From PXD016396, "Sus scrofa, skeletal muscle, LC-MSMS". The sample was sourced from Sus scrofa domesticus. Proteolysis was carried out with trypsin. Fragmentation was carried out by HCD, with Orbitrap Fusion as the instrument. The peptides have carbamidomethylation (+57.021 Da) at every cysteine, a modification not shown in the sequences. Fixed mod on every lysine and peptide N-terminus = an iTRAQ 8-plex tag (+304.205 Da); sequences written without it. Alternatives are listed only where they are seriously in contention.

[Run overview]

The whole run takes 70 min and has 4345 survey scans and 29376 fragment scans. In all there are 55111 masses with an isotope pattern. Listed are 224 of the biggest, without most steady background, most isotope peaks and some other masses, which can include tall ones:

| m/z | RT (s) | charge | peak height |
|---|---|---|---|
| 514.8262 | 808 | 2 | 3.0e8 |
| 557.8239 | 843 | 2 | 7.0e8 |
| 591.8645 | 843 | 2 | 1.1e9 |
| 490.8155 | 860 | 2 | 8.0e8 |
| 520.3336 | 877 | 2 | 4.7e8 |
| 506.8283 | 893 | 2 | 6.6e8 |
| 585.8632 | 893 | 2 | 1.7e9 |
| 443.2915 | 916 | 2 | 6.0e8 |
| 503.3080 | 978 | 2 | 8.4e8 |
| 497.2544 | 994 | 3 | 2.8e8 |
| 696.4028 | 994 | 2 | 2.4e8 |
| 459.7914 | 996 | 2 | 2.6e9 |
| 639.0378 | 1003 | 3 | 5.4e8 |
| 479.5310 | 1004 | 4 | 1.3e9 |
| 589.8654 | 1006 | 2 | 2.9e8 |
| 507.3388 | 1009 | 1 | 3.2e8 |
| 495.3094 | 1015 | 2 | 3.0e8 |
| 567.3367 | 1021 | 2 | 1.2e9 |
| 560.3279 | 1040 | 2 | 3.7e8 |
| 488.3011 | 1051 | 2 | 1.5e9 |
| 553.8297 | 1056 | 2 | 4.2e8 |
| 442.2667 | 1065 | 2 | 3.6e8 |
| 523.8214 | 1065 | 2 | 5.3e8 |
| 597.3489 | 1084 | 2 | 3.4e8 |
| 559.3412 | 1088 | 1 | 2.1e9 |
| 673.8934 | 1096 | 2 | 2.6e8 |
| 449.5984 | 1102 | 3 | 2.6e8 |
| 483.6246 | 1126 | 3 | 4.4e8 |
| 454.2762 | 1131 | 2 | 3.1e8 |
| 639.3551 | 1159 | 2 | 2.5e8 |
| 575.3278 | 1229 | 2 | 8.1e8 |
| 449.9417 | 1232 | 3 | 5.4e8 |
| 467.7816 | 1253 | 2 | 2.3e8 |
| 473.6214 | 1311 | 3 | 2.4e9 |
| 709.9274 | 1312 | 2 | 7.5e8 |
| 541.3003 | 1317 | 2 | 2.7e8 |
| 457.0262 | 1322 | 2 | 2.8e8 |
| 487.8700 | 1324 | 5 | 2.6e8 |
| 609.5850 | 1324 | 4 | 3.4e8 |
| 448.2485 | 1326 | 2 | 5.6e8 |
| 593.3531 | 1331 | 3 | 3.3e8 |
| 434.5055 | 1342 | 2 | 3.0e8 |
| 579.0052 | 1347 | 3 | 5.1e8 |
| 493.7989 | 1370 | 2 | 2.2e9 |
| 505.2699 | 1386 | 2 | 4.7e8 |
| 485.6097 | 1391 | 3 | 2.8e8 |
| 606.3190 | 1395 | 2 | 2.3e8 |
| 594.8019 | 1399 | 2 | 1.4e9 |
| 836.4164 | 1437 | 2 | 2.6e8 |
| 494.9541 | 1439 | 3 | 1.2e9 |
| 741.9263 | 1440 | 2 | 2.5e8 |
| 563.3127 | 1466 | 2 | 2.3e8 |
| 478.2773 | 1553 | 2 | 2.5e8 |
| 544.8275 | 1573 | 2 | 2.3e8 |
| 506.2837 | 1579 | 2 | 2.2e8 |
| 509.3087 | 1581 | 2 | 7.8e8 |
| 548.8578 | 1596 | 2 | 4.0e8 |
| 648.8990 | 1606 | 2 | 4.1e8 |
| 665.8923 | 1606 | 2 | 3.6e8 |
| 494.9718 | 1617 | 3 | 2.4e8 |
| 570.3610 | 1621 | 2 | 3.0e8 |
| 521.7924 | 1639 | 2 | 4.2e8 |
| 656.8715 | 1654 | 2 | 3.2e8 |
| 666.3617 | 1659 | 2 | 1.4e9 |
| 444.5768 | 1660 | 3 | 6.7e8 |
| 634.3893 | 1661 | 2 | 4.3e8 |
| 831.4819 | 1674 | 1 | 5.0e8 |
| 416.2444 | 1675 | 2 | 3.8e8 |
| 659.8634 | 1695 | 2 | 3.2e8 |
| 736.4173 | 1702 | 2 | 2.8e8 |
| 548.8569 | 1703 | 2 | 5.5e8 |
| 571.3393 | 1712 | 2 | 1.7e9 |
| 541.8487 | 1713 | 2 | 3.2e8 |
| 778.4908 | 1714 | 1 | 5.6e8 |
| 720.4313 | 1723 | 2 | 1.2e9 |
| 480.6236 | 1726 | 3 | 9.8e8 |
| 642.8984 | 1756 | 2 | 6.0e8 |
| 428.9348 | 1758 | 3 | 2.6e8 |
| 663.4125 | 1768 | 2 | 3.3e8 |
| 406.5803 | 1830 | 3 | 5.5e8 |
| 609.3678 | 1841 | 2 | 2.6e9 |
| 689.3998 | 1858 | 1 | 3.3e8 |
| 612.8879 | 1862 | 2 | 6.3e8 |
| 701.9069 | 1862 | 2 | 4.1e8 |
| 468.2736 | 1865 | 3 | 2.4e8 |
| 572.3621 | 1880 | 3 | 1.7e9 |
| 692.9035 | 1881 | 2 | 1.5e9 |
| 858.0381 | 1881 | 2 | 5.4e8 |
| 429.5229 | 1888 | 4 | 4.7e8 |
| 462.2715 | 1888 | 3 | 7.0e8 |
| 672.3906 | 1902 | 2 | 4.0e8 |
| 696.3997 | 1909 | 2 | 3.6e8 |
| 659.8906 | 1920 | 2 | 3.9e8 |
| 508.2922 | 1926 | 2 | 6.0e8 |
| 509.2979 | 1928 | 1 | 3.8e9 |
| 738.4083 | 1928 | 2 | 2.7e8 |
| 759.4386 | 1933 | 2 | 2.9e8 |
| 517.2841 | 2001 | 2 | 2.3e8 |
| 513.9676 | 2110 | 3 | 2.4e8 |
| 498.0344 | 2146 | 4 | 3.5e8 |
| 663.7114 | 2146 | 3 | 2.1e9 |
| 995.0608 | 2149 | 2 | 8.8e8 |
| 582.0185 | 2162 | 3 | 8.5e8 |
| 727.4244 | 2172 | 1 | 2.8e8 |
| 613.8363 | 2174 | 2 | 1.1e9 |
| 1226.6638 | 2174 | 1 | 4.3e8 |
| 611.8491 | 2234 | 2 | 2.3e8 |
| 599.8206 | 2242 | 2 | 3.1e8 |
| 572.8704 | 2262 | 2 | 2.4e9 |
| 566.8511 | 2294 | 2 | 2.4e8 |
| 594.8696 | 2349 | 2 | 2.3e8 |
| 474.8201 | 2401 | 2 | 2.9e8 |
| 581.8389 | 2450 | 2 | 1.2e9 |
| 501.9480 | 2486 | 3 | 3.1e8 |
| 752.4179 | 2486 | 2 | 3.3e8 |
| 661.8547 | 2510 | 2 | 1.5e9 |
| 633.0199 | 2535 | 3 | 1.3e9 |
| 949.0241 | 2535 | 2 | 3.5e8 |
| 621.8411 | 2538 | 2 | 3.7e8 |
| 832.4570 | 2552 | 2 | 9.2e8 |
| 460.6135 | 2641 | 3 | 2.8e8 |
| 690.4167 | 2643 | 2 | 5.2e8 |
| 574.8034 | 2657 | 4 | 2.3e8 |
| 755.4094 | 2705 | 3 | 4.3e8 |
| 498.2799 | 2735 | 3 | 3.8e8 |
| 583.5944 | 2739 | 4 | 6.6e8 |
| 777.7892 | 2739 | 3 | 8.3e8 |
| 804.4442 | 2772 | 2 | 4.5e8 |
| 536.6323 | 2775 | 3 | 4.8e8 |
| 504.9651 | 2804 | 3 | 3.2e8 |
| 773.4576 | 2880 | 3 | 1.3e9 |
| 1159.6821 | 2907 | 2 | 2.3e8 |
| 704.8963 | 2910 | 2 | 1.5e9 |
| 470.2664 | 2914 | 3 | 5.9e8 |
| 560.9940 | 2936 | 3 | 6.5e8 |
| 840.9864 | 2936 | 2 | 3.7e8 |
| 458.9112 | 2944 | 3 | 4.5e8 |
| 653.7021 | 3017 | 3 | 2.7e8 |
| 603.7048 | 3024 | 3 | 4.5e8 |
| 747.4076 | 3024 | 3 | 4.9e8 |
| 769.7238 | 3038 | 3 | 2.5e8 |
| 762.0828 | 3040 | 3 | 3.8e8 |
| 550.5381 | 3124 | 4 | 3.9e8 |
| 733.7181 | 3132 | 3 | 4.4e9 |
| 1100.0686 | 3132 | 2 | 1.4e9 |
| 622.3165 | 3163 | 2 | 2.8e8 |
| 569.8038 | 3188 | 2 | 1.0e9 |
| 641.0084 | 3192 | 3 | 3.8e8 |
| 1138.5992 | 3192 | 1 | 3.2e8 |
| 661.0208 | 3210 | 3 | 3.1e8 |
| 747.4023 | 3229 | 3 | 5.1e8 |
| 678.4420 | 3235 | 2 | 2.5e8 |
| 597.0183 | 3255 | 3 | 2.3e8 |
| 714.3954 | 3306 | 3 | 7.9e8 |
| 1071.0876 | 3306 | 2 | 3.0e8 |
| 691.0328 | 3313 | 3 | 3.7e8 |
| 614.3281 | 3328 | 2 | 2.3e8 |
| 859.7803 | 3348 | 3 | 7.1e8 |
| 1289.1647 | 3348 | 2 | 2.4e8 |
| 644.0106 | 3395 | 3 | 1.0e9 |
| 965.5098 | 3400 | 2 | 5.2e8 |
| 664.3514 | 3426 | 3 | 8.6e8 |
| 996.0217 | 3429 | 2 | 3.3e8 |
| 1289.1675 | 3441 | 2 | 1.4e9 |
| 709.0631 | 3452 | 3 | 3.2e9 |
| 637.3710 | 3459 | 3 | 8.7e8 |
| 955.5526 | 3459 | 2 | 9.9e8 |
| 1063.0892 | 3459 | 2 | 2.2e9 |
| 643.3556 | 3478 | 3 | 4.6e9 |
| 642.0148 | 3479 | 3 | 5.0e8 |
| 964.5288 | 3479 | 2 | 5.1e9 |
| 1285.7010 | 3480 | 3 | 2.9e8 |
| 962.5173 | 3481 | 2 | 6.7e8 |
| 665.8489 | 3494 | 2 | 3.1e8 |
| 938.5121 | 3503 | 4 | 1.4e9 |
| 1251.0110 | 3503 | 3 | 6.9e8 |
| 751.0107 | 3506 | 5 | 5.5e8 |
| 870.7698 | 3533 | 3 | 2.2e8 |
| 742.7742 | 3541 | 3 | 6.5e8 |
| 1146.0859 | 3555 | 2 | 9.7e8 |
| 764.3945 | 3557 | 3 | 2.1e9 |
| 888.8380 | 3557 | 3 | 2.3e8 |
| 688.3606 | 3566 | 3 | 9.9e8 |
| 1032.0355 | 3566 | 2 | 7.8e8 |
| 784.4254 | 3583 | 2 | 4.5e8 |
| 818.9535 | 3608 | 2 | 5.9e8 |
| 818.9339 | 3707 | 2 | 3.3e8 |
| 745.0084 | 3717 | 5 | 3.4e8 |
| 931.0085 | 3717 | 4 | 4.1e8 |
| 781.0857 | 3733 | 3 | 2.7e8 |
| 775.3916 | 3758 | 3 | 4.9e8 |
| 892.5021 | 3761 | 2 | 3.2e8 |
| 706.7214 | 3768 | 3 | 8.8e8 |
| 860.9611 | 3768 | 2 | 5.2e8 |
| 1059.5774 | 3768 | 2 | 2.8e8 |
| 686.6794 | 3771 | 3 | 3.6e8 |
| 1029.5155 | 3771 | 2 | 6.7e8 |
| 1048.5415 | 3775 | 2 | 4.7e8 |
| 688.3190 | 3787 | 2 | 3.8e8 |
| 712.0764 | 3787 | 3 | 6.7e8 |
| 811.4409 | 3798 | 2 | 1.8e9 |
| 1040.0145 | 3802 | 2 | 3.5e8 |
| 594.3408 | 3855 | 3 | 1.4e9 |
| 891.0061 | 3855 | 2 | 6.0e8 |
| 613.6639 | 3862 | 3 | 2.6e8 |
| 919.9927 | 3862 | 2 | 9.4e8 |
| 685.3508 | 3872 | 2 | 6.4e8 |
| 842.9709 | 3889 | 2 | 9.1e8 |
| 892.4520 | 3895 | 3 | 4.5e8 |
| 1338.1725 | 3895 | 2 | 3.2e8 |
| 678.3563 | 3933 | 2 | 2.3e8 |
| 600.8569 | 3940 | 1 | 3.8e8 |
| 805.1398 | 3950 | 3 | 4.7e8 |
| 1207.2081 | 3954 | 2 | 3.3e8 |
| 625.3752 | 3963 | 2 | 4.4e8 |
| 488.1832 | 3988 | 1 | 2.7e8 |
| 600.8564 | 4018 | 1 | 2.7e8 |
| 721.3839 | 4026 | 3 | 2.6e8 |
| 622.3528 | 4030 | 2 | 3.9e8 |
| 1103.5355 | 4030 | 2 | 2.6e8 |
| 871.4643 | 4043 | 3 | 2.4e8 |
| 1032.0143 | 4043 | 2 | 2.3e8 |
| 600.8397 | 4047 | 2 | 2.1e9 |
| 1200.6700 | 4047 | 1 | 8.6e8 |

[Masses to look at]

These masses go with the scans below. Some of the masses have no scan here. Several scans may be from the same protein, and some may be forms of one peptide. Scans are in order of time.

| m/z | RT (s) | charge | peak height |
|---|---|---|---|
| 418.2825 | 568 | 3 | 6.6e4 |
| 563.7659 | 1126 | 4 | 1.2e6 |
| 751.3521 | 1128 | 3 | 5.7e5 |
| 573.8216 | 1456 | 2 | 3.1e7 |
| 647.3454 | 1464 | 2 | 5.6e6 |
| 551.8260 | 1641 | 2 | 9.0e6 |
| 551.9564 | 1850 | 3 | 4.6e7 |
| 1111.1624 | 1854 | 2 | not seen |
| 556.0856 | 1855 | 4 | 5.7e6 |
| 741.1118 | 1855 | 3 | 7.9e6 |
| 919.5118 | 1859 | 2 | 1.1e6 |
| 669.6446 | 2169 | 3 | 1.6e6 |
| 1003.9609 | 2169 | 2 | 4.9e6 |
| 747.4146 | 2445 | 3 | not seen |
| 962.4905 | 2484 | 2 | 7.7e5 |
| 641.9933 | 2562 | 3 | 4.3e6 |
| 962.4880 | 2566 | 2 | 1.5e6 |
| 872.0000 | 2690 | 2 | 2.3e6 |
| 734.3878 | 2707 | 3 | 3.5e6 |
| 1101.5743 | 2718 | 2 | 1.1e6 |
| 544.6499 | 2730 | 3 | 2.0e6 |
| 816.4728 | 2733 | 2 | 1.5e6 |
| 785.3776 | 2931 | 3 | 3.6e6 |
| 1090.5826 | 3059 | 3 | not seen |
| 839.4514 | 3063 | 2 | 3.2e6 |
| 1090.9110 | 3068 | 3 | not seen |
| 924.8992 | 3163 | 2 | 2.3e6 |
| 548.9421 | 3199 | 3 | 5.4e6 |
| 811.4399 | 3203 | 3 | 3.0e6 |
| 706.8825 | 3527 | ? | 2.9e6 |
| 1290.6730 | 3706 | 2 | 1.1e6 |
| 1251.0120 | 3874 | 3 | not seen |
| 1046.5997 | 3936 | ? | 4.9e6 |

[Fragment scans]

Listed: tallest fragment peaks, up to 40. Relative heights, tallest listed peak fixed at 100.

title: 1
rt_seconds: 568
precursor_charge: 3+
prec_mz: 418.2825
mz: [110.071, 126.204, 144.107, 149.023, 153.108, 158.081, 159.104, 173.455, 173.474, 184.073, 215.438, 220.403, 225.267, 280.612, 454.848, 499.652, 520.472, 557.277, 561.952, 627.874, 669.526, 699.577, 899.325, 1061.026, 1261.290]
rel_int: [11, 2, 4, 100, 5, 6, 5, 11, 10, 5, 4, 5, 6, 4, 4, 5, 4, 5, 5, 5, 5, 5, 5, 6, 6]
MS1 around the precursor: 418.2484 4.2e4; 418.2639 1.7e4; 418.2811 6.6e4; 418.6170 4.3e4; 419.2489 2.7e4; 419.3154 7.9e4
Explained peaks: none made
First choice: no reliable match

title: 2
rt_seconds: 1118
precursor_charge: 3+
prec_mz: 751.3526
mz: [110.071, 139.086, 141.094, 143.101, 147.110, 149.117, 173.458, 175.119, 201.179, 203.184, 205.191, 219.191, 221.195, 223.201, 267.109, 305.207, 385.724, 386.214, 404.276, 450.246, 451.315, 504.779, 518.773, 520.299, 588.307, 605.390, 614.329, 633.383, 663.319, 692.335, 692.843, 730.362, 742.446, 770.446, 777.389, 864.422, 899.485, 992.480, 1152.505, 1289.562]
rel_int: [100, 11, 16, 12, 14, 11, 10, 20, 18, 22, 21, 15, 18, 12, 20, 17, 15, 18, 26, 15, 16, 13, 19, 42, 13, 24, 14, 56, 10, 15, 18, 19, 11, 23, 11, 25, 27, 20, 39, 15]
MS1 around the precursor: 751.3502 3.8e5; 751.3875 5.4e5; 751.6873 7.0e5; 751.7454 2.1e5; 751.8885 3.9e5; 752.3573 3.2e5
Explained peaks: 175.119 -> y1 +R, 520.299 -> b2 +TN, 633.383 -> b3 +I, 770.446 -> b4 +H, 385.724 -> b4²⁺, 899.485 -> b5 +E, 450.246 -> b5²⁺, 518.773 -> b6²⁺ +H, 386.214 -> y3-CH4SO, 777.389 -> y6-CH4SO, 864.422 -> y7-CH4SO, 992.480 -> y8-CH4SO, 1152.505 -> y9-CH4SO, 1289.562 -> y10-CH4SO, 605.390 -> a3, 742.446 -> a4, 267.109 -> int. HE, 110.071 -> imm(H)
First choice: TNIHEHCQSYVEM(ox)QR (high, 90%)
Source protein: SH3 and cysteine-rich domain-containing protein 3 (STAC3, A0A8D1XWY0)

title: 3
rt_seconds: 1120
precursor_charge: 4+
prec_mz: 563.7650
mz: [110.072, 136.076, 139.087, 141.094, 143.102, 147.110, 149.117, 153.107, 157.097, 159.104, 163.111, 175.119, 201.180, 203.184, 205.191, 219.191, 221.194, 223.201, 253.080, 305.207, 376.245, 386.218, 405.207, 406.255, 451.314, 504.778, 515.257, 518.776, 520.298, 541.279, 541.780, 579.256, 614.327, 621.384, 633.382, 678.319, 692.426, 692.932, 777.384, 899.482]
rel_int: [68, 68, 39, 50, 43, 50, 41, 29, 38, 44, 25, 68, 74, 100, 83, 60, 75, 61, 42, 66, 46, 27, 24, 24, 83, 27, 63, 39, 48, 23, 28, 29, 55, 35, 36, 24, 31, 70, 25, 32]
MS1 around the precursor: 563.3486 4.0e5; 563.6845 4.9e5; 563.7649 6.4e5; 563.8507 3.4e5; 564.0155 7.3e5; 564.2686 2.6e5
Same neutral mass as scan 2, at another charge and at about the same time. Recurring here: scan 2's b2, b3, b5, b6²⁺ and y1.
Explained peaks: 175.119 -> y1 +R, 579.256 -> y4 +EM(ox)Q, 678.319 -> y5 +V, 406.255 -> b1 +T, 520.298 -> b2 +N, 633.382 -> b3 +I, 899.482 -> b5 +HE, 518.776 -> b6²⁺ +H, 777.384 -> y6-CH4SO, 110.072 -> imm(H), 136.076 -> imm(Y)
First choice: TNIHEHCQSYVEM(ox)QR (very high, 99%)
Source protein: SH3 and cysteine-rich domain-containing protein 3 (STAC3, A0A8D1XWY0)

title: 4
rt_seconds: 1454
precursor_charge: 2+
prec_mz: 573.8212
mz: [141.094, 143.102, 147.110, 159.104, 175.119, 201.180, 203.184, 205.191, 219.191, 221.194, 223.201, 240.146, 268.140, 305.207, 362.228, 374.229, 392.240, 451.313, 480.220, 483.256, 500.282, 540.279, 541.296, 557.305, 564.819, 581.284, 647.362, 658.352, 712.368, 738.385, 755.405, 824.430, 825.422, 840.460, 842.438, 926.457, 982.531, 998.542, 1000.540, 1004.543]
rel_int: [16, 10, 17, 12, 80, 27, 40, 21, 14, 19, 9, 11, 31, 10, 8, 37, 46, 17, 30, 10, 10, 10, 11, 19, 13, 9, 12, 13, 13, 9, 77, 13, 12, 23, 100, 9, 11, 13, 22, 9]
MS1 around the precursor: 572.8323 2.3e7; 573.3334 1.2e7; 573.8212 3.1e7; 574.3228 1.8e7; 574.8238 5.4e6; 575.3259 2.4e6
Explained peaks: 175.119 -> y1 +R, 500.282 -> y4 +PLD, 557.305 -> y5 +G, 658.352 -> y6 +T, 755.405 -> y7 +P, 647.362 -> b4, 483.256 -> y4-NH3, 540.279 -> y5-NH3, 738.385 -> y7-NH3, 564.819 -> precursor-H2O²⁺
First choice: SPTGPLDR (very high, 99%)
Source protein: Tropomodulin 4 (TMOD4, A0A286ZL64)

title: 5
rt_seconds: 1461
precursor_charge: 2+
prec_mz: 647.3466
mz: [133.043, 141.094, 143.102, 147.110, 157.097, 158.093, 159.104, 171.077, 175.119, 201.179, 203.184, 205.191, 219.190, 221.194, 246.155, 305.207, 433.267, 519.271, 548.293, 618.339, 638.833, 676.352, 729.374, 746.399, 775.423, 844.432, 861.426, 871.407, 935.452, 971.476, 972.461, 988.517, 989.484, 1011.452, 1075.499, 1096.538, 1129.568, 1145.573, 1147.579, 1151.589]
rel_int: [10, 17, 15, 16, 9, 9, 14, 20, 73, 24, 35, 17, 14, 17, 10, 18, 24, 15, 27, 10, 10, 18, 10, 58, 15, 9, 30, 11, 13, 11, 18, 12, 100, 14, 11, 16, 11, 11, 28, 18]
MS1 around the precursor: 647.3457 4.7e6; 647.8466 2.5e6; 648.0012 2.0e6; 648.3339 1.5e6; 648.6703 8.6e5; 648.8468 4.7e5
Explained peaks: 175.119 -> y1 +R, 246.155 -> y2 +A, 519.271 -> y4 +CI, 618.339 -> y5 +V, 746.399 -> y6 +Q, 861.426 -> y7 +D, 433.267 -> b1 +Q, 548.293 -> b2 +D, 676.352 -> b3 +Q, 775.423 -> b4 +V, 935.452 -> b5 +C, 158.093 -> y1-NH3, 729.374 -> y6-NH3, 638.833 -> precursor-NH3²⁺, 133.043 -> imm(C(cam))
First choice: QDQVCIAR (very high, 99%)
Source protein: G1 to S phase transition 1 (GSPT1, A0A0B8RZJ3)

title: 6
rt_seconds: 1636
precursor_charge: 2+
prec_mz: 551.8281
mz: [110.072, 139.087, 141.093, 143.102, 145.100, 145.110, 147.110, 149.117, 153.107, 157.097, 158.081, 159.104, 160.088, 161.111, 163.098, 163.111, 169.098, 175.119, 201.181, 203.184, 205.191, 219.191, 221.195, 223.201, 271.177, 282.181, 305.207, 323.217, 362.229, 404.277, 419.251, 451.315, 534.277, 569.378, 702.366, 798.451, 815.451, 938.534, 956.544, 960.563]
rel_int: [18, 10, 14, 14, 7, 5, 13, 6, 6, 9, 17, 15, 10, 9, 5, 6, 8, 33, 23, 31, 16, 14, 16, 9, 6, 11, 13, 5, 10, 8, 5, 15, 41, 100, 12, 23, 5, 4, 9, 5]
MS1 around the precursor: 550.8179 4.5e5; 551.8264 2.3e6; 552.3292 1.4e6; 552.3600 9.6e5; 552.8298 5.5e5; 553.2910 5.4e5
Explained peaks: 175.119 -> y1 +R, 569.378 -> y5, 362.229 -> b1 +G, 419.251 -> b2 +G, 534.277 -> b3 +D, 702.366 -> b5 +PA, 815.451 -> b6 +L, 271.177 -> y2-NH3, 282.181 -> int. PAL
First choice: GGDPALIR (very high, 98%)
Source protein: Serine--tRNA ligase, cytoplasmic (SARS1, A0A287BJI6)

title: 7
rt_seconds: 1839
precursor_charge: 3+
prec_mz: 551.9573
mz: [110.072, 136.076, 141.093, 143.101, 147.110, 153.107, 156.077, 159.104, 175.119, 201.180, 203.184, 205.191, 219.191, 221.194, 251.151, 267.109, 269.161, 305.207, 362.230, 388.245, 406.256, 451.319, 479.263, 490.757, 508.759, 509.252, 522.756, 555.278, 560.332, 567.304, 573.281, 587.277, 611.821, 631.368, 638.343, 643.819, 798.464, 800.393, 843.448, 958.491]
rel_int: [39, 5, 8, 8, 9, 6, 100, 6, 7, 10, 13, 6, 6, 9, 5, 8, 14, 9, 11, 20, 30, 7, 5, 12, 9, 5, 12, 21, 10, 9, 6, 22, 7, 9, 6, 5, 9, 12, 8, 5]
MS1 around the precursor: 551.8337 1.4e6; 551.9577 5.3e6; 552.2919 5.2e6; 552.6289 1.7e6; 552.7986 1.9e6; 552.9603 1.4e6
Explained peaks: none made
First choice: none found

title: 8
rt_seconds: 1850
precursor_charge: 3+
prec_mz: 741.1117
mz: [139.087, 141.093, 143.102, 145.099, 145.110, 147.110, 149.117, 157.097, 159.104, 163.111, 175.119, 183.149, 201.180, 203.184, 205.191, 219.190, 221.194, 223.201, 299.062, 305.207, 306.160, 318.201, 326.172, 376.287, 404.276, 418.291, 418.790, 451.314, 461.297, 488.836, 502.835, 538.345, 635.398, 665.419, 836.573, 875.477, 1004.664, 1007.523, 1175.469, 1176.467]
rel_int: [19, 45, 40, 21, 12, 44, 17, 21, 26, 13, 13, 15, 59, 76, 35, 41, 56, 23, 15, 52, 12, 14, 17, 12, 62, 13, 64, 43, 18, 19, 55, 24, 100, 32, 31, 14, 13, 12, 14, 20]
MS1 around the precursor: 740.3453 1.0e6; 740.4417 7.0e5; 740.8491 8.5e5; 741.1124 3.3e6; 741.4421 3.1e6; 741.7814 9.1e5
Explained peaks: 451.314 -> y1 +K, 538.345 -> y2 +S, 635.398 -> y3 +P, 318.201 -> y3²⁺, 1007.523 -> y6 +DQE, 404.276 -> b1 +V, 836.573 -> b2 +K, 418.790 -> b2²⁺, 1004.664 -> b4 +PA, 502.835 -> b4²⁺, 665.419 -> b7²⁺ +PID, 875.477 -> y5-NH3, 376.287 -> a1, 305.207 -> whole tag
First choice: VKPAPIDQEPSK (very high, 99%)
Source protein: Serine--tRNA ligase, cytoplasmic (SARS1, A0A287BJI6)

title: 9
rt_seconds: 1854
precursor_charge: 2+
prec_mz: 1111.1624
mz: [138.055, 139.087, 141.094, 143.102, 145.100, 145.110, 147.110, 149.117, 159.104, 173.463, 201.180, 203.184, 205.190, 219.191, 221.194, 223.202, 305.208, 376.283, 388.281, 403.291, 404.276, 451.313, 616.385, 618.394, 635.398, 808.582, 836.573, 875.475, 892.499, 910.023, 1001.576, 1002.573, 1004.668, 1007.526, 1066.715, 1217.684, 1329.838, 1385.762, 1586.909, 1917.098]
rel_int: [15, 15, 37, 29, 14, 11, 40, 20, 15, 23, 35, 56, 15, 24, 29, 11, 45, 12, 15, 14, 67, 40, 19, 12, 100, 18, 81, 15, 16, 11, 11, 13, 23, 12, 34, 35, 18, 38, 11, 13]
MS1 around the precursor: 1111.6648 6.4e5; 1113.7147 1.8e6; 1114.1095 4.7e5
Same neutral mass as scan 8, at another charge and at about the same time. The peaks in common include that scan's b1, b2, b4, y1, y3 and y6.
Explained peaks: 451.313 -> y1 +K, 635.398 -> y3 +PS, 892.499 -> y5 +QE, 1007.526 -> y6 +D, 1217.684 -> y8 +PI, 1385.762 -> y10 +PA, 404.276 -> b1 +V, 836.573 -> b2 +K, 1004.668 -> b4 +PA, 1329.838 -> b7 +PID, 1586.909 -> b9 +QE, 875.475 -> y5-NH3, 376.283 -> a1, 808.582 -> a2
First choice: VKPAPIDQEPSK (very high, 99%)
Source protein: Serine--tRNA ligase, cytoplasmic (SARS1, A0A287BJI6)

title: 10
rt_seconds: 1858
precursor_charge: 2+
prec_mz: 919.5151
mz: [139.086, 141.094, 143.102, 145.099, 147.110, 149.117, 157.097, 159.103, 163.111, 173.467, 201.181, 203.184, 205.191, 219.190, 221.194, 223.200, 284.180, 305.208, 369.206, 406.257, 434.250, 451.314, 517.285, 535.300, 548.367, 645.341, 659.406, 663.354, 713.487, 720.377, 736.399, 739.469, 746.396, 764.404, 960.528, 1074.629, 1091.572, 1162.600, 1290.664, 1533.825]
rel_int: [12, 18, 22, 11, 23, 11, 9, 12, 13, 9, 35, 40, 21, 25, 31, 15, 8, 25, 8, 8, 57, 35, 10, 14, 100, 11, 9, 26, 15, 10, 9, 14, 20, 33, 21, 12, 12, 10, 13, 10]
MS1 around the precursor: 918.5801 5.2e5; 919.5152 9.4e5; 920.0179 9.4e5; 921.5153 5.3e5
Explained peaks: 451.314 -> y1 +K, 548.367 -> y2 +P, 1074.629 -> y7, 434.250 -> b1 +E, 535.300 -> b2 +T, 663.354 -> b3 +Q, 764.404 -> b4 +T, 960.528 -> b6 +PV, 1091.572 -> b7 +M, 1162.600 -> b8 +A, 1290.664 -> b9 +Q, 659.406 -> y3-NH3, 517.285 -> b2-H2O, 645.341 -> b3-H2O, 746.396 -> b4-H2O, 406.257 -> a1, 305.208 -> whole tag
First choice: ETQTPVMAQPK (very high, 99%)
Source protein: Cytoplasmic dynein 1 intermediate chain 2 (DYNC1I2, A0A8D1YZQ7)

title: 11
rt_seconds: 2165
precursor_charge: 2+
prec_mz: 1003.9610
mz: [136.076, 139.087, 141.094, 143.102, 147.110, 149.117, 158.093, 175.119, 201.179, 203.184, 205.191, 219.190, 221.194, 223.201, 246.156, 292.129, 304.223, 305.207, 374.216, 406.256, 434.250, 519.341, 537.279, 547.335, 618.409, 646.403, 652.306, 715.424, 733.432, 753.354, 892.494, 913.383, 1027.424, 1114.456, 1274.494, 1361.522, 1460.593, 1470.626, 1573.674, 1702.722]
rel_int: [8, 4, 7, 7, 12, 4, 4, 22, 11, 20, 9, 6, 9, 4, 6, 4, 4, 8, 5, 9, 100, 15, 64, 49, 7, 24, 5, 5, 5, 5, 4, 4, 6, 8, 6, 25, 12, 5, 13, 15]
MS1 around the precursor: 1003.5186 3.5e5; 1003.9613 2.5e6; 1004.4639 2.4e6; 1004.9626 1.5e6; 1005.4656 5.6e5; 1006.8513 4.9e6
Explained peaks: 175.119 -> y1 +R, 246.156 -> y2 +A, 374.216 -> y3 +Q, 537.279 -> y4 +Y, 652.306 -> y5 +D, 753.354 -> y6 +T, 913.383 -> y7 +C, 1027.424 -> y8 +N, 1114.456 -> y9 +S, 1274.494 -> y10 +C, 1361.522 -> y11 +S, 1460.593 -> y12 +V, 1573.674 -> y13 +L, 434.250 -> b1 +E, 547.335 -> b2 +L, 646.403 -> b3 +V, 733.432 -> b4 +S, 158.093 -> y1-NH3, 715.424 -> b4-H2O, 406.256 -> a1, 519.341 -> a2, 618.409 -> a3, 292.129 -> int. YQ, 136.076 -> imm(Y)
First choice: ELVSCSNCTDYQAR (very high, 99%)
Source protein: Serine--tRNA ligase, cytoplasmic (SARS1, A0A287BJI6)

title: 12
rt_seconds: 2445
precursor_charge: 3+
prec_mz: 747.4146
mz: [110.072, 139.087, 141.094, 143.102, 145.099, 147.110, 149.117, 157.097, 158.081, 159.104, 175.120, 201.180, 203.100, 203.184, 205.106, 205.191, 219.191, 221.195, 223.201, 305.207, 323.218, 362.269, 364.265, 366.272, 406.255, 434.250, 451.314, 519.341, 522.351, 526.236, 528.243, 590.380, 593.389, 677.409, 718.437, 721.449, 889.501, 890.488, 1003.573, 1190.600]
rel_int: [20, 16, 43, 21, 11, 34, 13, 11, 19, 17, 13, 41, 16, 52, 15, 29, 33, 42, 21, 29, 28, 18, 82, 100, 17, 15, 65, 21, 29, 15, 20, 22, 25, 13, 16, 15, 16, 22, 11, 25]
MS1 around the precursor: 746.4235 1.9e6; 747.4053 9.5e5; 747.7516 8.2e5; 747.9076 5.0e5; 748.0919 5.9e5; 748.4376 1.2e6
Explained peaks: 451.314 -> y1 +K, 522.351 -> y2 +A, 593.389 -> y3 +A, 721.449 -> y4 +Q, 406.255 -> b1 +T, 519.341 -> b2 +I, 590.380 -> b3 +A, 718.437 -> b4 +Q, 890.488 -> b6 +GN(deam), 1003.573 -> b7 +L
First choice: TIAQGN(deam)LSNTDVQAAK (high, 90%)
Source protein: Cytochrome b-c1 complex subunit 2, mitochondrial (A0A480ZC83)

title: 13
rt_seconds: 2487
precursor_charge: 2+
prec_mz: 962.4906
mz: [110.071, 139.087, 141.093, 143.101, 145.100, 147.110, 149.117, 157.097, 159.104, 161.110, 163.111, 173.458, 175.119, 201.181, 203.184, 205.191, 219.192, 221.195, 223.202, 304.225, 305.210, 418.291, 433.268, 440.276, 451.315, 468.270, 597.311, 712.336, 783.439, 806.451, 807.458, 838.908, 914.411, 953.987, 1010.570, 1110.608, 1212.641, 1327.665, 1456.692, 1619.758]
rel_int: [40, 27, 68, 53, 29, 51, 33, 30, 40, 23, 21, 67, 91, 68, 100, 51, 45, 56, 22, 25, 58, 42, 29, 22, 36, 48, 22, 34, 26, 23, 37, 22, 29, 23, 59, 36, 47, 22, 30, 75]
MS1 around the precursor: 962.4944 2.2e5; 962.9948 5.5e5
Explained peaks: 175.119 -> y1 +R, 783.439 -> y7, 1010.570 -> y9 +NL, 1212.641 -> y11 +SN(deam), 1327.665 -> y12 +D, 1456.692 -> y13 +E, 468.270 -> b1 +Y, 597.311 -> b2 +E, 712.336 -> b3 +D, 914.411 -> b5 +SN(deam), 1619.758 -> b12-NH3, 440.276 -> a1, 953.987 -> precursor-NH3²⁺, 110.071 -> imm(H), 305.210 -> whole tag
First choice: YEDSN(deam)NLGTSHLLR (moderate, 70%)
Source protein: Cytochrome b-c1 complex subunit 2, mitochondrial (A0A480ZC83), if the peptide is right

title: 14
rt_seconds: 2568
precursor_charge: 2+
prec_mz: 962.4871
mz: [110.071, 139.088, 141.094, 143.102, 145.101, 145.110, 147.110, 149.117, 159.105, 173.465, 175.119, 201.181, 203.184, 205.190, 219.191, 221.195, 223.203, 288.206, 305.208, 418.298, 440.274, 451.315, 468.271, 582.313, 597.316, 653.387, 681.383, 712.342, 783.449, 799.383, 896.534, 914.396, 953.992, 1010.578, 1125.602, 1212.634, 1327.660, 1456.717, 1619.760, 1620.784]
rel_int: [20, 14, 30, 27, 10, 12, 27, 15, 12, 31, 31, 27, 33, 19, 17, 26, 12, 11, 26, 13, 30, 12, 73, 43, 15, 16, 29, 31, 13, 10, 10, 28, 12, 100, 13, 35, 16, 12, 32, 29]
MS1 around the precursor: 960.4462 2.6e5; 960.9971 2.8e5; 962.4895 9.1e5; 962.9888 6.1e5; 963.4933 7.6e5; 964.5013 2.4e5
Explained peaks: 175.119 -> y1 +R, 288.206 -> y2 +L, 783.449 -> y7, 896.534 -> y8 +L, 1010.578 -> y9 +N, 1125.602 -> y10 +N(deam), 1212.634 -> y11 +S, 1327.660 -> y12 +D, 1456.717 -> y13 +E, 468.271 -> b1 +Y, 597.316 -> b2 +E, 712.342 -> b3 +D, 799.383 -> b4 +S, 914.396 -> b5 +N(deam), 1619.760 -> b12-NH3, 440.274 -> a1, 953.992 -> precursor-NH3²⁺, 110.071 -> imm(H)
First choice: YEDSN(deam)NLGTSHLLR (very high, 99%)
Source protein: Cytochrome b-c1 complex subunit 2, mitochondrial (A0A480ZC83)

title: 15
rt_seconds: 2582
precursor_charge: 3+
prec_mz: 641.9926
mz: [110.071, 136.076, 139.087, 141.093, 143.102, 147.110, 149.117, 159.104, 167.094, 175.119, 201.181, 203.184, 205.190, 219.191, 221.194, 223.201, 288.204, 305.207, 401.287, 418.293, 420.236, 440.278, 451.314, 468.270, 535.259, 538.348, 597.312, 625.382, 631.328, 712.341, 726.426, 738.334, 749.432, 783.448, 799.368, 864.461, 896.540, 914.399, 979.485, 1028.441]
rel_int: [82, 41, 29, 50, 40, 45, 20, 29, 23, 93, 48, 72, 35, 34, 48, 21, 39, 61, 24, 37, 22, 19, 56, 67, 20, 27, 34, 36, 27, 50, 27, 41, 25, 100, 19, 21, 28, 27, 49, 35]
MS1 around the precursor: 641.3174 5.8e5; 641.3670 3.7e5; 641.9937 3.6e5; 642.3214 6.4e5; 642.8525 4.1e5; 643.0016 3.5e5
The same neutral mass as scan 14, in a different charge state and at about the same time. Recurring here: scan 14's b2, b3, b4, b5, y1, y2, y7 and y8.
Explained peaks: 175.119 -> y1 +R, 288.204 -> y2 +L, 401.287 -> y3 +L, 538.348 -> y4 +H, 625.382 -> y5 +S, 726.426 -> y6 +T, 783.448 -> y7 +G, 896.540 -> y8 +L, 468.270 -> b1 +Y, 597.312 -> b2 +E, 712.341 -> b3 +D, 799.368 -> b4 +S, 914.399 -> b5 +N(deam), 1028.441 -> b6 +N, 440.278 -> a1, 110.071 -> imm(H), 136.076 -> imm(Y)
First choice: YEDSN(deam)NLGTSHLLR (moderate, 80%); YEDSNN(deam)LGTSHLLR (very low, 20%)
Source protein: Cytochrome b-c1 complex subunit 2, mitochondrial (A0A480ZC83)

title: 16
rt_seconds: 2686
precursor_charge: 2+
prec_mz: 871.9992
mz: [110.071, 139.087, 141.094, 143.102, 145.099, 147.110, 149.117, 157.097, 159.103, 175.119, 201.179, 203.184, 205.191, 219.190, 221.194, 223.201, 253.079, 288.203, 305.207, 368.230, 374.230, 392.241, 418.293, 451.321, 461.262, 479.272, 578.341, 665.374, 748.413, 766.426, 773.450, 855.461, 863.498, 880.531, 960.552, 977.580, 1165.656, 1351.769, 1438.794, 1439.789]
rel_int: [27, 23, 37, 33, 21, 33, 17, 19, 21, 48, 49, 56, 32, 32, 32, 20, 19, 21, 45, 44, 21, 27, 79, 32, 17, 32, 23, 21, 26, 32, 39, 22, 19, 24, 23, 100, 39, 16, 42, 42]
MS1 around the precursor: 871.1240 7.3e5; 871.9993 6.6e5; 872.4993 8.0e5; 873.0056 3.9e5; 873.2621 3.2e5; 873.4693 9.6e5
Explained peaks: 175.119 -> y1 +R, 880.531 -> y8, 977.580 -> y9 +P, 1165.656 -> y11 +ST, 1351.769 -> y13 +SV, 392.241 -> b1 +S, 479.272 -> b2 +S, 578.341 -> b3 +V, 665.374 -> b4 +S, 766.426 -> b5 +T, 960.552 -> y9-NH3, 461.262 -> b2-H2O, 748.413 -> b5-H2O, 863.498 -> precursor-NH3²⁺
First choice: SSVSTPPPPISLTR (very high, 99%)
Source protein: Muscular LMNA interacting protein (MLIP, I3LDI0)

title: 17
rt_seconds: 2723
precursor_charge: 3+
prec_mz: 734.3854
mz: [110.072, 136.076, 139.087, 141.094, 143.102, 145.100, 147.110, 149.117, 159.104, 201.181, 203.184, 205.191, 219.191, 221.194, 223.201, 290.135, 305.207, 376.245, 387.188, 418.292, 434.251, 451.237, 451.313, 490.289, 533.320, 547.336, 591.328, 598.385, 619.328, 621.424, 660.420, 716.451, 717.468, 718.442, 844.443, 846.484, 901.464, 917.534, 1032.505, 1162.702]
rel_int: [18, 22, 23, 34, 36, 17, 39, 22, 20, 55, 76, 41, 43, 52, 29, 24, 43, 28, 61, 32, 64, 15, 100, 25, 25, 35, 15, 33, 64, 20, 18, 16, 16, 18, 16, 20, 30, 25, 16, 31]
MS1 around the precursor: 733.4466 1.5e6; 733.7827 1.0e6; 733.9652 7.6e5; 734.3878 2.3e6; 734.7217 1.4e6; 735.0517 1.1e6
Explained peaks: 451.313 -> y1 +K, 598.385 -> y2 +F, 376.245 -> b1 +A, 490.289 -> b2 +N, 619.328 -> b3 +E, 844.443 -> b5 +PQ, 901.464 -> b6 +G, 1032.505 -> b7 +M, 591.328 -> a3
First choice: ANEPQGMQQSDLFK (very high, 99%)
Source protein: Muscular LMNA interacting protein (MLIP, I3LDI0)

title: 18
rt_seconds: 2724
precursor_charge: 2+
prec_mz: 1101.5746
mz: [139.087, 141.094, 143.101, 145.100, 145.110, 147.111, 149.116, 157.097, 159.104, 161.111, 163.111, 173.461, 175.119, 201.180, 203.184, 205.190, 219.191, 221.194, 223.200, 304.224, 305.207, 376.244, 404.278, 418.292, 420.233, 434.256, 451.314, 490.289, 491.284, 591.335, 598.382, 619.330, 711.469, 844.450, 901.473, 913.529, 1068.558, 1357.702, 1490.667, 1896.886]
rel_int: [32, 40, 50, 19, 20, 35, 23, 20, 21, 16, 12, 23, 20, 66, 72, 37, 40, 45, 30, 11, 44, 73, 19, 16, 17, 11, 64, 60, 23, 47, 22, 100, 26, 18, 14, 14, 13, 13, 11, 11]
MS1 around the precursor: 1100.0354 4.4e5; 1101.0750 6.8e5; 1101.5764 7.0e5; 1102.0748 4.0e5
Explained peaks: 451.314 -> y1 +K, 598.382 -> y2 +F, 711.469 -> y3 +L, 913.529 -> y5 +SD, 1357.702 -> y9, 376.244 -> b1 +A, 490.289 -> b2 +N, 619.330 -> b3 +E, 844.450 -> b5 +PQ, 901.473 -> b6 +G, 1490.667 -> b11, 591.335 -> a3
First choice: ANEPQGMQQSDLFK as its M+1 isotope (very high, 99%)
Source protein: Muscular LMNA interacting protein (MLIP, I3LDI0)

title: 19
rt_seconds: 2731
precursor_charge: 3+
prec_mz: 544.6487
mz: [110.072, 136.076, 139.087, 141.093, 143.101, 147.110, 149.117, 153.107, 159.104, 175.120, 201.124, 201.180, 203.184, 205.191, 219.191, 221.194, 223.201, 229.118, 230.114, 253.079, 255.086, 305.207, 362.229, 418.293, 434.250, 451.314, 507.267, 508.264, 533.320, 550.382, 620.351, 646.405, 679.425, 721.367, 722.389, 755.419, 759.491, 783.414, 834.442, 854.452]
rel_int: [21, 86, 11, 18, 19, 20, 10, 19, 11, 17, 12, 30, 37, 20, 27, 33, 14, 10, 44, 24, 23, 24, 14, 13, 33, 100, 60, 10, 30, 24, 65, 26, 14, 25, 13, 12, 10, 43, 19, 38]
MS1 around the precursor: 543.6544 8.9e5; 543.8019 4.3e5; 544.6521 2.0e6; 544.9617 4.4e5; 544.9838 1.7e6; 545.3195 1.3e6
Explained peaks: 451.314 -> y1 +K, 550.382 -> y2 +V, 679.425 -> y3 +E, 507.267 -> b2 +SD, 620.351 -> b3 +L, 783.414 -> b4 +Y, 854.452 -> b5 +A, 755.419 -> a4, 136.076 -> imm(Y)
First choice: SDLYAVEVK (very high, 99%)
Source protein: Omega-amidase NIT2 (NIT2, A0A4X1UTE7)

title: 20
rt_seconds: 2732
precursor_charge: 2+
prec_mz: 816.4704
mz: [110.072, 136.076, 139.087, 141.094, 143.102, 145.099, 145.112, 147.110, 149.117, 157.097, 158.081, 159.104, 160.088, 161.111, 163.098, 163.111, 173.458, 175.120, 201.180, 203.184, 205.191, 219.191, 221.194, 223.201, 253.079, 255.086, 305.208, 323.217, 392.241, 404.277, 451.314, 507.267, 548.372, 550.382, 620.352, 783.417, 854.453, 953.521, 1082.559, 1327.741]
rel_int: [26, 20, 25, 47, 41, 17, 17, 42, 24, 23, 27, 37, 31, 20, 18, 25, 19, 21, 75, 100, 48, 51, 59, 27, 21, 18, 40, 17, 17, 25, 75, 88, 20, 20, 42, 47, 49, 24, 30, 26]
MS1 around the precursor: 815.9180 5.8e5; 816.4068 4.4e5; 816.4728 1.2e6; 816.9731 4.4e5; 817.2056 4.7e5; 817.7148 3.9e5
The same neutral mass as scan 19, in a different charge state and at about the same time. Recurring here: scan 19's b2, b3, b4, b5, y1 and y2.
Explained peaks: 451.314 -> y1 +K, 550.382 -> y2 +V, 392.241 -> b1 +S, 507.267 -> b2 +D, 620.352 -> b3 +L, 783.417 -> b4 +Y, 854.453 -> b5 +A, 953.521 -> b6 +V, 1082.559 -> b7 +E, 136.076 -> imm(Y)
First choice: SDLYAVEVK (very high, 99%)
Source protein: Omega-amidase NIT2 (NIT2, A0A4X1UTE7)

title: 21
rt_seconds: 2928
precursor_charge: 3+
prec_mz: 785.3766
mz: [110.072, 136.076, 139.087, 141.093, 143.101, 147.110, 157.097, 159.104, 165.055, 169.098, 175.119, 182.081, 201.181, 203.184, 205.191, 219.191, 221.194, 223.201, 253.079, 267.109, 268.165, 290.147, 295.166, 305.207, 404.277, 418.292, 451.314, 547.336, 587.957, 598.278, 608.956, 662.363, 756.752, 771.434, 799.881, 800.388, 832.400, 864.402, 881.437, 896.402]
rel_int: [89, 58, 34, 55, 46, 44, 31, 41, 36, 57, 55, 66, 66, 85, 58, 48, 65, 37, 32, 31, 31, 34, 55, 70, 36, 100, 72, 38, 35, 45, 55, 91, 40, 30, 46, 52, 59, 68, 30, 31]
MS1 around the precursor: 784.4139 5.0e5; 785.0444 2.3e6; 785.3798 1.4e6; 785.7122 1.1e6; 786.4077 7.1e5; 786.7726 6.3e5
Explained peaks: none made
First choice: unidentified

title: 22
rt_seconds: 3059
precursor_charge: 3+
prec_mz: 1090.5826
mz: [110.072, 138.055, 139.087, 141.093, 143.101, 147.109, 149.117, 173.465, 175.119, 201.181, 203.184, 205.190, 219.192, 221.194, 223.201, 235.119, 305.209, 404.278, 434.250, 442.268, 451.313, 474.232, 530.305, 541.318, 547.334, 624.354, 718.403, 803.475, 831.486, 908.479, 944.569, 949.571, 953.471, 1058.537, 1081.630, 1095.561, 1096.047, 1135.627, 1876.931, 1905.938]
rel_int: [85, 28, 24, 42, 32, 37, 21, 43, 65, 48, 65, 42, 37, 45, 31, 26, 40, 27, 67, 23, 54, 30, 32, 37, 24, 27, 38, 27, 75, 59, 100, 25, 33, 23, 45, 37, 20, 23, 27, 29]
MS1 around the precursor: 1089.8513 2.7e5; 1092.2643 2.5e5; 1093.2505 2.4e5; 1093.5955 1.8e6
Explained peaks: 175.119 -> y1 +R, 949.571 -> y5, 1135.627 -> y7 +AD, 1905.938 -> y14, 953.471 -> y14²⁺, 434.250 -> b1 +E, 547.334 -> b2 +I, 718.403 -> b4 +GN, 831.486 -> b5 +L, 944.569 -> b6 +L, 1081.630 -> b7 +H, 541.318 -> b7²⁺, 624.354 -> b9-H2O²⁺, 235.119 -> int. HP, 110.072 -> imm(H)
First choice: EIGNLLHPSVPISNDEDADNKVER (high, 90%)
Source protein: Serine--tRNA ligase, cytoplasmic (SARS1, A0A287BJI6)

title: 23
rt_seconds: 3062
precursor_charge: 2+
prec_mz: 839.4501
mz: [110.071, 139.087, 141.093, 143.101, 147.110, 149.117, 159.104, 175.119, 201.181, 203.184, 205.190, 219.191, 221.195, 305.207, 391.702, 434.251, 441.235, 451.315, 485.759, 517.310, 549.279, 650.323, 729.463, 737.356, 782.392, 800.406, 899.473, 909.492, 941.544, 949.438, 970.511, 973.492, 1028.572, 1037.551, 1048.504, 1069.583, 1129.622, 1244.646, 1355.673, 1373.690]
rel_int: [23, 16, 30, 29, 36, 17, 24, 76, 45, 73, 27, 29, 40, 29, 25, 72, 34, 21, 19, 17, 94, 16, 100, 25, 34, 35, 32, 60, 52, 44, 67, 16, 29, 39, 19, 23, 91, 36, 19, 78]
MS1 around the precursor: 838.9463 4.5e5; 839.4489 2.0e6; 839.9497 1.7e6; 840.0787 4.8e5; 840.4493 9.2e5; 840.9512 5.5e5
Explained peaks: 175.119 -> y1 +R, 517.310 -> y5, 729.463 -> y7 +VL, 941.544 -> y9 +PD, 1028.572 -> y10 +S, 1129.622 -> y11 +T, 1244.646 -> y12 +D, 434.251 -> b1 +E, 549.279 -> b2 +D, 650.323 -> b3 +T, 737.356 -> b4 +S, 949.438 -> b6 +PD, 1048.504 -> b7 +V
First choice: EDTSPDVLSLAAR (very high, 99%)
Source protein: Nidogen-2 (NID2, A0A8D1KR58)
Likely co-fragmented peptide: SGSYTVAVMNVGAPAAGM(ox)NAAVR, 3+, precursor 838.76. Ions: 800.406 -> b5, 899.473 -> b6, 970.511 -> b7, 973.492 -> y10, 1069.583 -> b8

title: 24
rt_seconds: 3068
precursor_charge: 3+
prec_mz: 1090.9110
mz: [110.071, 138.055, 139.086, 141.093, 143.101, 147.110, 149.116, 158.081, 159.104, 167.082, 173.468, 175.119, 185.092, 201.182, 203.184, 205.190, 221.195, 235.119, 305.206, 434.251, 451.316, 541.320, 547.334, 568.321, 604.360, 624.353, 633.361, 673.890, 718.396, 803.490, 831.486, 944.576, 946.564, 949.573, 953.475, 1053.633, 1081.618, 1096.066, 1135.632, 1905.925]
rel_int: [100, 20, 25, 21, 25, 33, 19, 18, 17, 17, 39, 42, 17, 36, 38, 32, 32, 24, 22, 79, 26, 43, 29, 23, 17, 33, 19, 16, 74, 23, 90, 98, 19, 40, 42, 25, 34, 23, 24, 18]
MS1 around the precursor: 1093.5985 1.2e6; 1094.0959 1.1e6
Explained peaks: 175.119 -> y1 +R, 949.573 -> y5, 1135.632 -> y7 +AD, 568.321 -> y7²⁺, 1905.925 -> y14, 953.475 -> y14²⁺, 434.251 -> b1 +E, 547.334 -> b2 +I, 604.360 -> b3 +G, 718.396 -> b4 +N, 831.486 -> b5 +L, 944.576 -> b6 +L, 1081.618 -> b7 +H, 541.320 -> b7²⁺, 633.361 -> b9²⁺ +PS, 624.353 -> b9-H2O²⁺, 673.890 -> b10-H2O²⁺, 803.490 -> a5, 1053.633 -> a7, 167.082 -> int. PS-H2O, 185.092 -> int. PS, 235.119 -> int. HP, 110.071 -> imm(H)
First choice: EIGNLLHPSVPISNDEDADNKVER as its M+1 isotope (very high, 99%)
Source protein: Serine--tRNA ligase, cytoplasmic (SARS1, A0A287BJI6)

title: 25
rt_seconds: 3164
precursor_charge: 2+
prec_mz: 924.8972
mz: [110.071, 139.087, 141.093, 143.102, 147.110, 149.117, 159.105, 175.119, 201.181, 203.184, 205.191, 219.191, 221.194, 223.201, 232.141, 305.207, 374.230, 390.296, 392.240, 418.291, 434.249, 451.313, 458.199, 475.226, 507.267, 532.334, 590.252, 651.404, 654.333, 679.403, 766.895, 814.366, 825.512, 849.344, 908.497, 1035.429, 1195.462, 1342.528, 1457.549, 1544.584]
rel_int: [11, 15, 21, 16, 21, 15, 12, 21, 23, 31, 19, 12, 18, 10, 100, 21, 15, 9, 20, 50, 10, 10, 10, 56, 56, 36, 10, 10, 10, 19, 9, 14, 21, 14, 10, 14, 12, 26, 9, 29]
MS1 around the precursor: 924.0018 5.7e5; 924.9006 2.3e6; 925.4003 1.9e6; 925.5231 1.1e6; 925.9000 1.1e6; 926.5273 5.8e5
Explained peaks: 175.119 -> y1 +R, 232.141 -> y2 +G, 475.226 -> y4 +QD, 590.252 -> y5 +D, 849.344 -> y7 +CV, 1035.429 -> y8 +W, 1195.462 -> y9 +C, 1342.528 -> y10 +F, 1457.549 -> y11 +D, 392.240 -> b1 +S, 507.267 -> b2 +D, 654.333 -> b3 +F, 814.366 -> b4 +C, 458.199 -> y4-NH3
First choice: SDFCWCVDQDGR (very high, 99%)
Source protein: Nidogen-2 (NID2, A0A8D1KR58)

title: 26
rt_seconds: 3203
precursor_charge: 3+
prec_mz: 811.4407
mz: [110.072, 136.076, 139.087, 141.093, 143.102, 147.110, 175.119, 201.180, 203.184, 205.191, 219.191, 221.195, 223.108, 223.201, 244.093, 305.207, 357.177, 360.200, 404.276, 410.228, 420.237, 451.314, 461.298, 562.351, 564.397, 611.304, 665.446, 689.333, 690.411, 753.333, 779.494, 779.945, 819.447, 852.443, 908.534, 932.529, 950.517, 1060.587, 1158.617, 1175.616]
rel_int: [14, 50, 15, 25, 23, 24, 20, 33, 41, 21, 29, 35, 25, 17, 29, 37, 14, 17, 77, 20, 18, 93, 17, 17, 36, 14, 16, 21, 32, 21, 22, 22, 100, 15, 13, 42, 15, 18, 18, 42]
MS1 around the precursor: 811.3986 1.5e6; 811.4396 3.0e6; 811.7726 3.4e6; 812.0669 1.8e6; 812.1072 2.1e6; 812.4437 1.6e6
Explained peaks: 451.314 -> y1 +K, 564.397 -> y2 +L, 665.446 -> y3 +T, 779.494 -> y4 +N, 908.534 -> y5 +E, 1158.617 -> y7 +SY, 404.276 -> b1 +V, 461.298 -> b2 +G, 562.351 -> b3 +T, 690.411 -> b4 +Q, 819.447 -> b5 +E, 932.529 -> b6 +L, 1060.587 -> b7 +Q, 1175.616 -> b8 +D, 244.093 -> int. QD, 357.177 -> int. LQD, 136.076 -> imm(Y)
First choice: VGTQELQDVSYENTLK (very high, 99%)
Source protein: Thimet oligopeptidase (THOP1, P47788)

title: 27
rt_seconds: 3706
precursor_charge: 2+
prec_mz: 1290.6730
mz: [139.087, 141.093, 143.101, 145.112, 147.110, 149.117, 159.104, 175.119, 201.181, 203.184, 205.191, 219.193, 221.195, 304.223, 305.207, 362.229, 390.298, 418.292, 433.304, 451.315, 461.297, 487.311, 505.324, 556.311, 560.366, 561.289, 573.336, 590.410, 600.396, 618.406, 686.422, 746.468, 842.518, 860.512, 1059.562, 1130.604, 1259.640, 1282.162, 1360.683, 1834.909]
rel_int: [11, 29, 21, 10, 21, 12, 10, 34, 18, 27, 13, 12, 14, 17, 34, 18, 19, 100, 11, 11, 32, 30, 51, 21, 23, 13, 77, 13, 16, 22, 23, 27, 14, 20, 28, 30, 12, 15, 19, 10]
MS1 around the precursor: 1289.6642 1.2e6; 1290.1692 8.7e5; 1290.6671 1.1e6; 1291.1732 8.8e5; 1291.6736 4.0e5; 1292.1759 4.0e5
Explained peaks: 175.119 -> y1 +R, 573.336 -> y5, 686.422 -> y6 +L, 842.518 -> y8 +GV, 1059.562 -> y10 +GC, 1130.604 -> y11 +A, 1259.640 -> y12 +E, 1360.683 -> y13 +T, 1834.909 -> y17, 418.292 -> b1 +L, 505.324 -> b2 +S, 618.406 -> b3 +L, 746.468 -> b4 +Q, 860.512 -> b5 +N, 556.311 -> y5-NH3, 487.311 -> b2-H2O, 600.396 -> b3-H2O, 390.298 -> a1, 590.410 -> a3, 1282.162 -> precursor-NH3²⁺
First choice: LSLQNCSLTEAGCGVLPSTLR (very high, 99%)
Source protein: Ribonuclease inhibitor (RNH1, P10775)

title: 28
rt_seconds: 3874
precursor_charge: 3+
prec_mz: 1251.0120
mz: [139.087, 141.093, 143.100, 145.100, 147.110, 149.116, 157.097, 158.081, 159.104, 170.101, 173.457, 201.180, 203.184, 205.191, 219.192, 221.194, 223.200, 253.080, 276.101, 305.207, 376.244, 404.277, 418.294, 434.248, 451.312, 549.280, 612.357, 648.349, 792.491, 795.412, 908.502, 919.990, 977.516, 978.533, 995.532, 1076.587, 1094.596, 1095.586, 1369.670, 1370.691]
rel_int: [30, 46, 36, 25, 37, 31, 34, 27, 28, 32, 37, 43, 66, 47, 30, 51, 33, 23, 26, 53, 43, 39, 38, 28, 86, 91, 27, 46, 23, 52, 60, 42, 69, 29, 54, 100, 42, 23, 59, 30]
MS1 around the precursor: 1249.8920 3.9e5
Explained peaks: none made
First choice: unknown

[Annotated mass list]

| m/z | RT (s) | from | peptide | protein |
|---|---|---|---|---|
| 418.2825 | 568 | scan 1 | unknown | - |
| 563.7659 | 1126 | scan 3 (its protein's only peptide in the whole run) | TNIHEHCQSYVEM(ox)QR | STAC3 (rests on one peptide) |
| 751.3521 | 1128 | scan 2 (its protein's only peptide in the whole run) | TNIHEHCQSYVEM(ox)QR | STAC3 (rests on one peptide) |
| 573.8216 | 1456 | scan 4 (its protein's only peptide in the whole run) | SPTGPLDR | TMOD4 (rests on one peptide) |
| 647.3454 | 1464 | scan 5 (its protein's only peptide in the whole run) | QDQVCIAR | GSPT1 (rests on one peptide) |
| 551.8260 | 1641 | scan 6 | GGDPALIR | SARS1 |
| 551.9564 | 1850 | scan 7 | unknown | - |
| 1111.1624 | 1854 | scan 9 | VKPAPIDQEPSK | SARS1 |
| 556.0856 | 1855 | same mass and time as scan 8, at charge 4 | VKPAPIDQEPSK | SARS1 |
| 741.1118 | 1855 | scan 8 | VKPAPIDQEPSK | SARS1 |
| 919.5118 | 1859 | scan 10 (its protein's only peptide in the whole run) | ETQTPVMAQPK | DYNC1I2 (rests on one peptide) |
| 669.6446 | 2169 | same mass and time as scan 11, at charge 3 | ELVSCSNCTDYQAR | SARS1 |
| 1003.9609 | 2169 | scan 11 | ELVSCSNCTDYQAR | SARS1 |
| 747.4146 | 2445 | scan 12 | TIAQGN(deam)LSNTDVQAAK | Cytochrome b-c1 complex subunit 2, mitochondrial (A0A480ZC83) |
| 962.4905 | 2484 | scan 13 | YEDSN(deam)NLGTSHLLR (uncertain) | Cytochrome b-c1 complex subunit 2, mitochondrial (A0A480ZC83), if the peptide is right |
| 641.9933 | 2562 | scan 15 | YEDSN(deam)NLGTSHLLR (site uncertain) | Cytochrome b-c1 complex subunit 2, mitochondrial (A0A480ZC83) |
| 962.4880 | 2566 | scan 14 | YEDSN(deam)NLGTSHLLR | Cytochrome b-c1 complex subunit 2, mitochondrial (A0A480ZC83) |
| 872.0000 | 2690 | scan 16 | SSVSTPPPPISLTR | MLIP |
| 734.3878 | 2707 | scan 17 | ANEPQGMQQSDLFK | MLIP |
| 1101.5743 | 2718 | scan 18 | ANEPQGMQQSDLFK as its M+1 isotope | MLIP |
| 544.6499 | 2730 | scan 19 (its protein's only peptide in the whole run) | SDLYAVEVK | NIT2 (rests on one peptide) |
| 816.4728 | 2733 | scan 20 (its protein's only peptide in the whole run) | SDLYAVEVK | NIT2 (rests on one peptide) |
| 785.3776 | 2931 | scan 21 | unknown | - |
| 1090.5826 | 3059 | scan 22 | EIGNLLHPSVPISNDEDADNKVER | SARS1 |
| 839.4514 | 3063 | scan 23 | EDTSPDVLSLAAR | NID2 |
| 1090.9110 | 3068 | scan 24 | EIGNLLHPSVPISNDEDADNKVER as its M+1 isotope | SARS1 |
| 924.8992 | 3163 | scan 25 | SDFCWCVDQDGR | NID2 |
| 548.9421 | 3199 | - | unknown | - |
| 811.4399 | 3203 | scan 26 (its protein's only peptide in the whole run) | VGTQELQDVSYENTLK | THOP1 (rests on one peptide) |
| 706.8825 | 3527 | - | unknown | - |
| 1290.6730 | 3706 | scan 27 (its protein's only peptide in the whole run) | LSLQNCSLTEAGCGVLPSTLR | RNH1 (rests on one peptide) |
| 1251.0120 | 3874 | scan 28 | unknown | - |
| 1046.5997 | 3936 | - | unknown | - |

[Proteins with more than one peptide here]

- Scans 6, 8, 9, 11, 22 and 24: 4 peptides of Serine--tRNA ligase, cytoplasmic (SARS1, A0A287BJI6). These scans cover residues 13-20, 134-157, 391-404 and 494-505 of its 537 residues.
- Scans 12, 14 and 15: 2 peptides of Cytochrome b-c1 complex subunit 2, mitochondrial (A0A480ZC83). These scans cover residues 74-87 and 363-378 of its 456 residues. Scan 13 may belong here too.
- Scans 16, 17 and 18: 2 peptides of Muscular LMNA interacting protein (MLIP, I3LDI0). These scans cover residues 127-140 and 701-714 of its 998 residues.
- Scans 23 and 25: 2 peptides of Nidogen-2 (NID2, A0A8D1KR58). These scans cover residues 124-136 and 1074-1085 of its 1391 residues.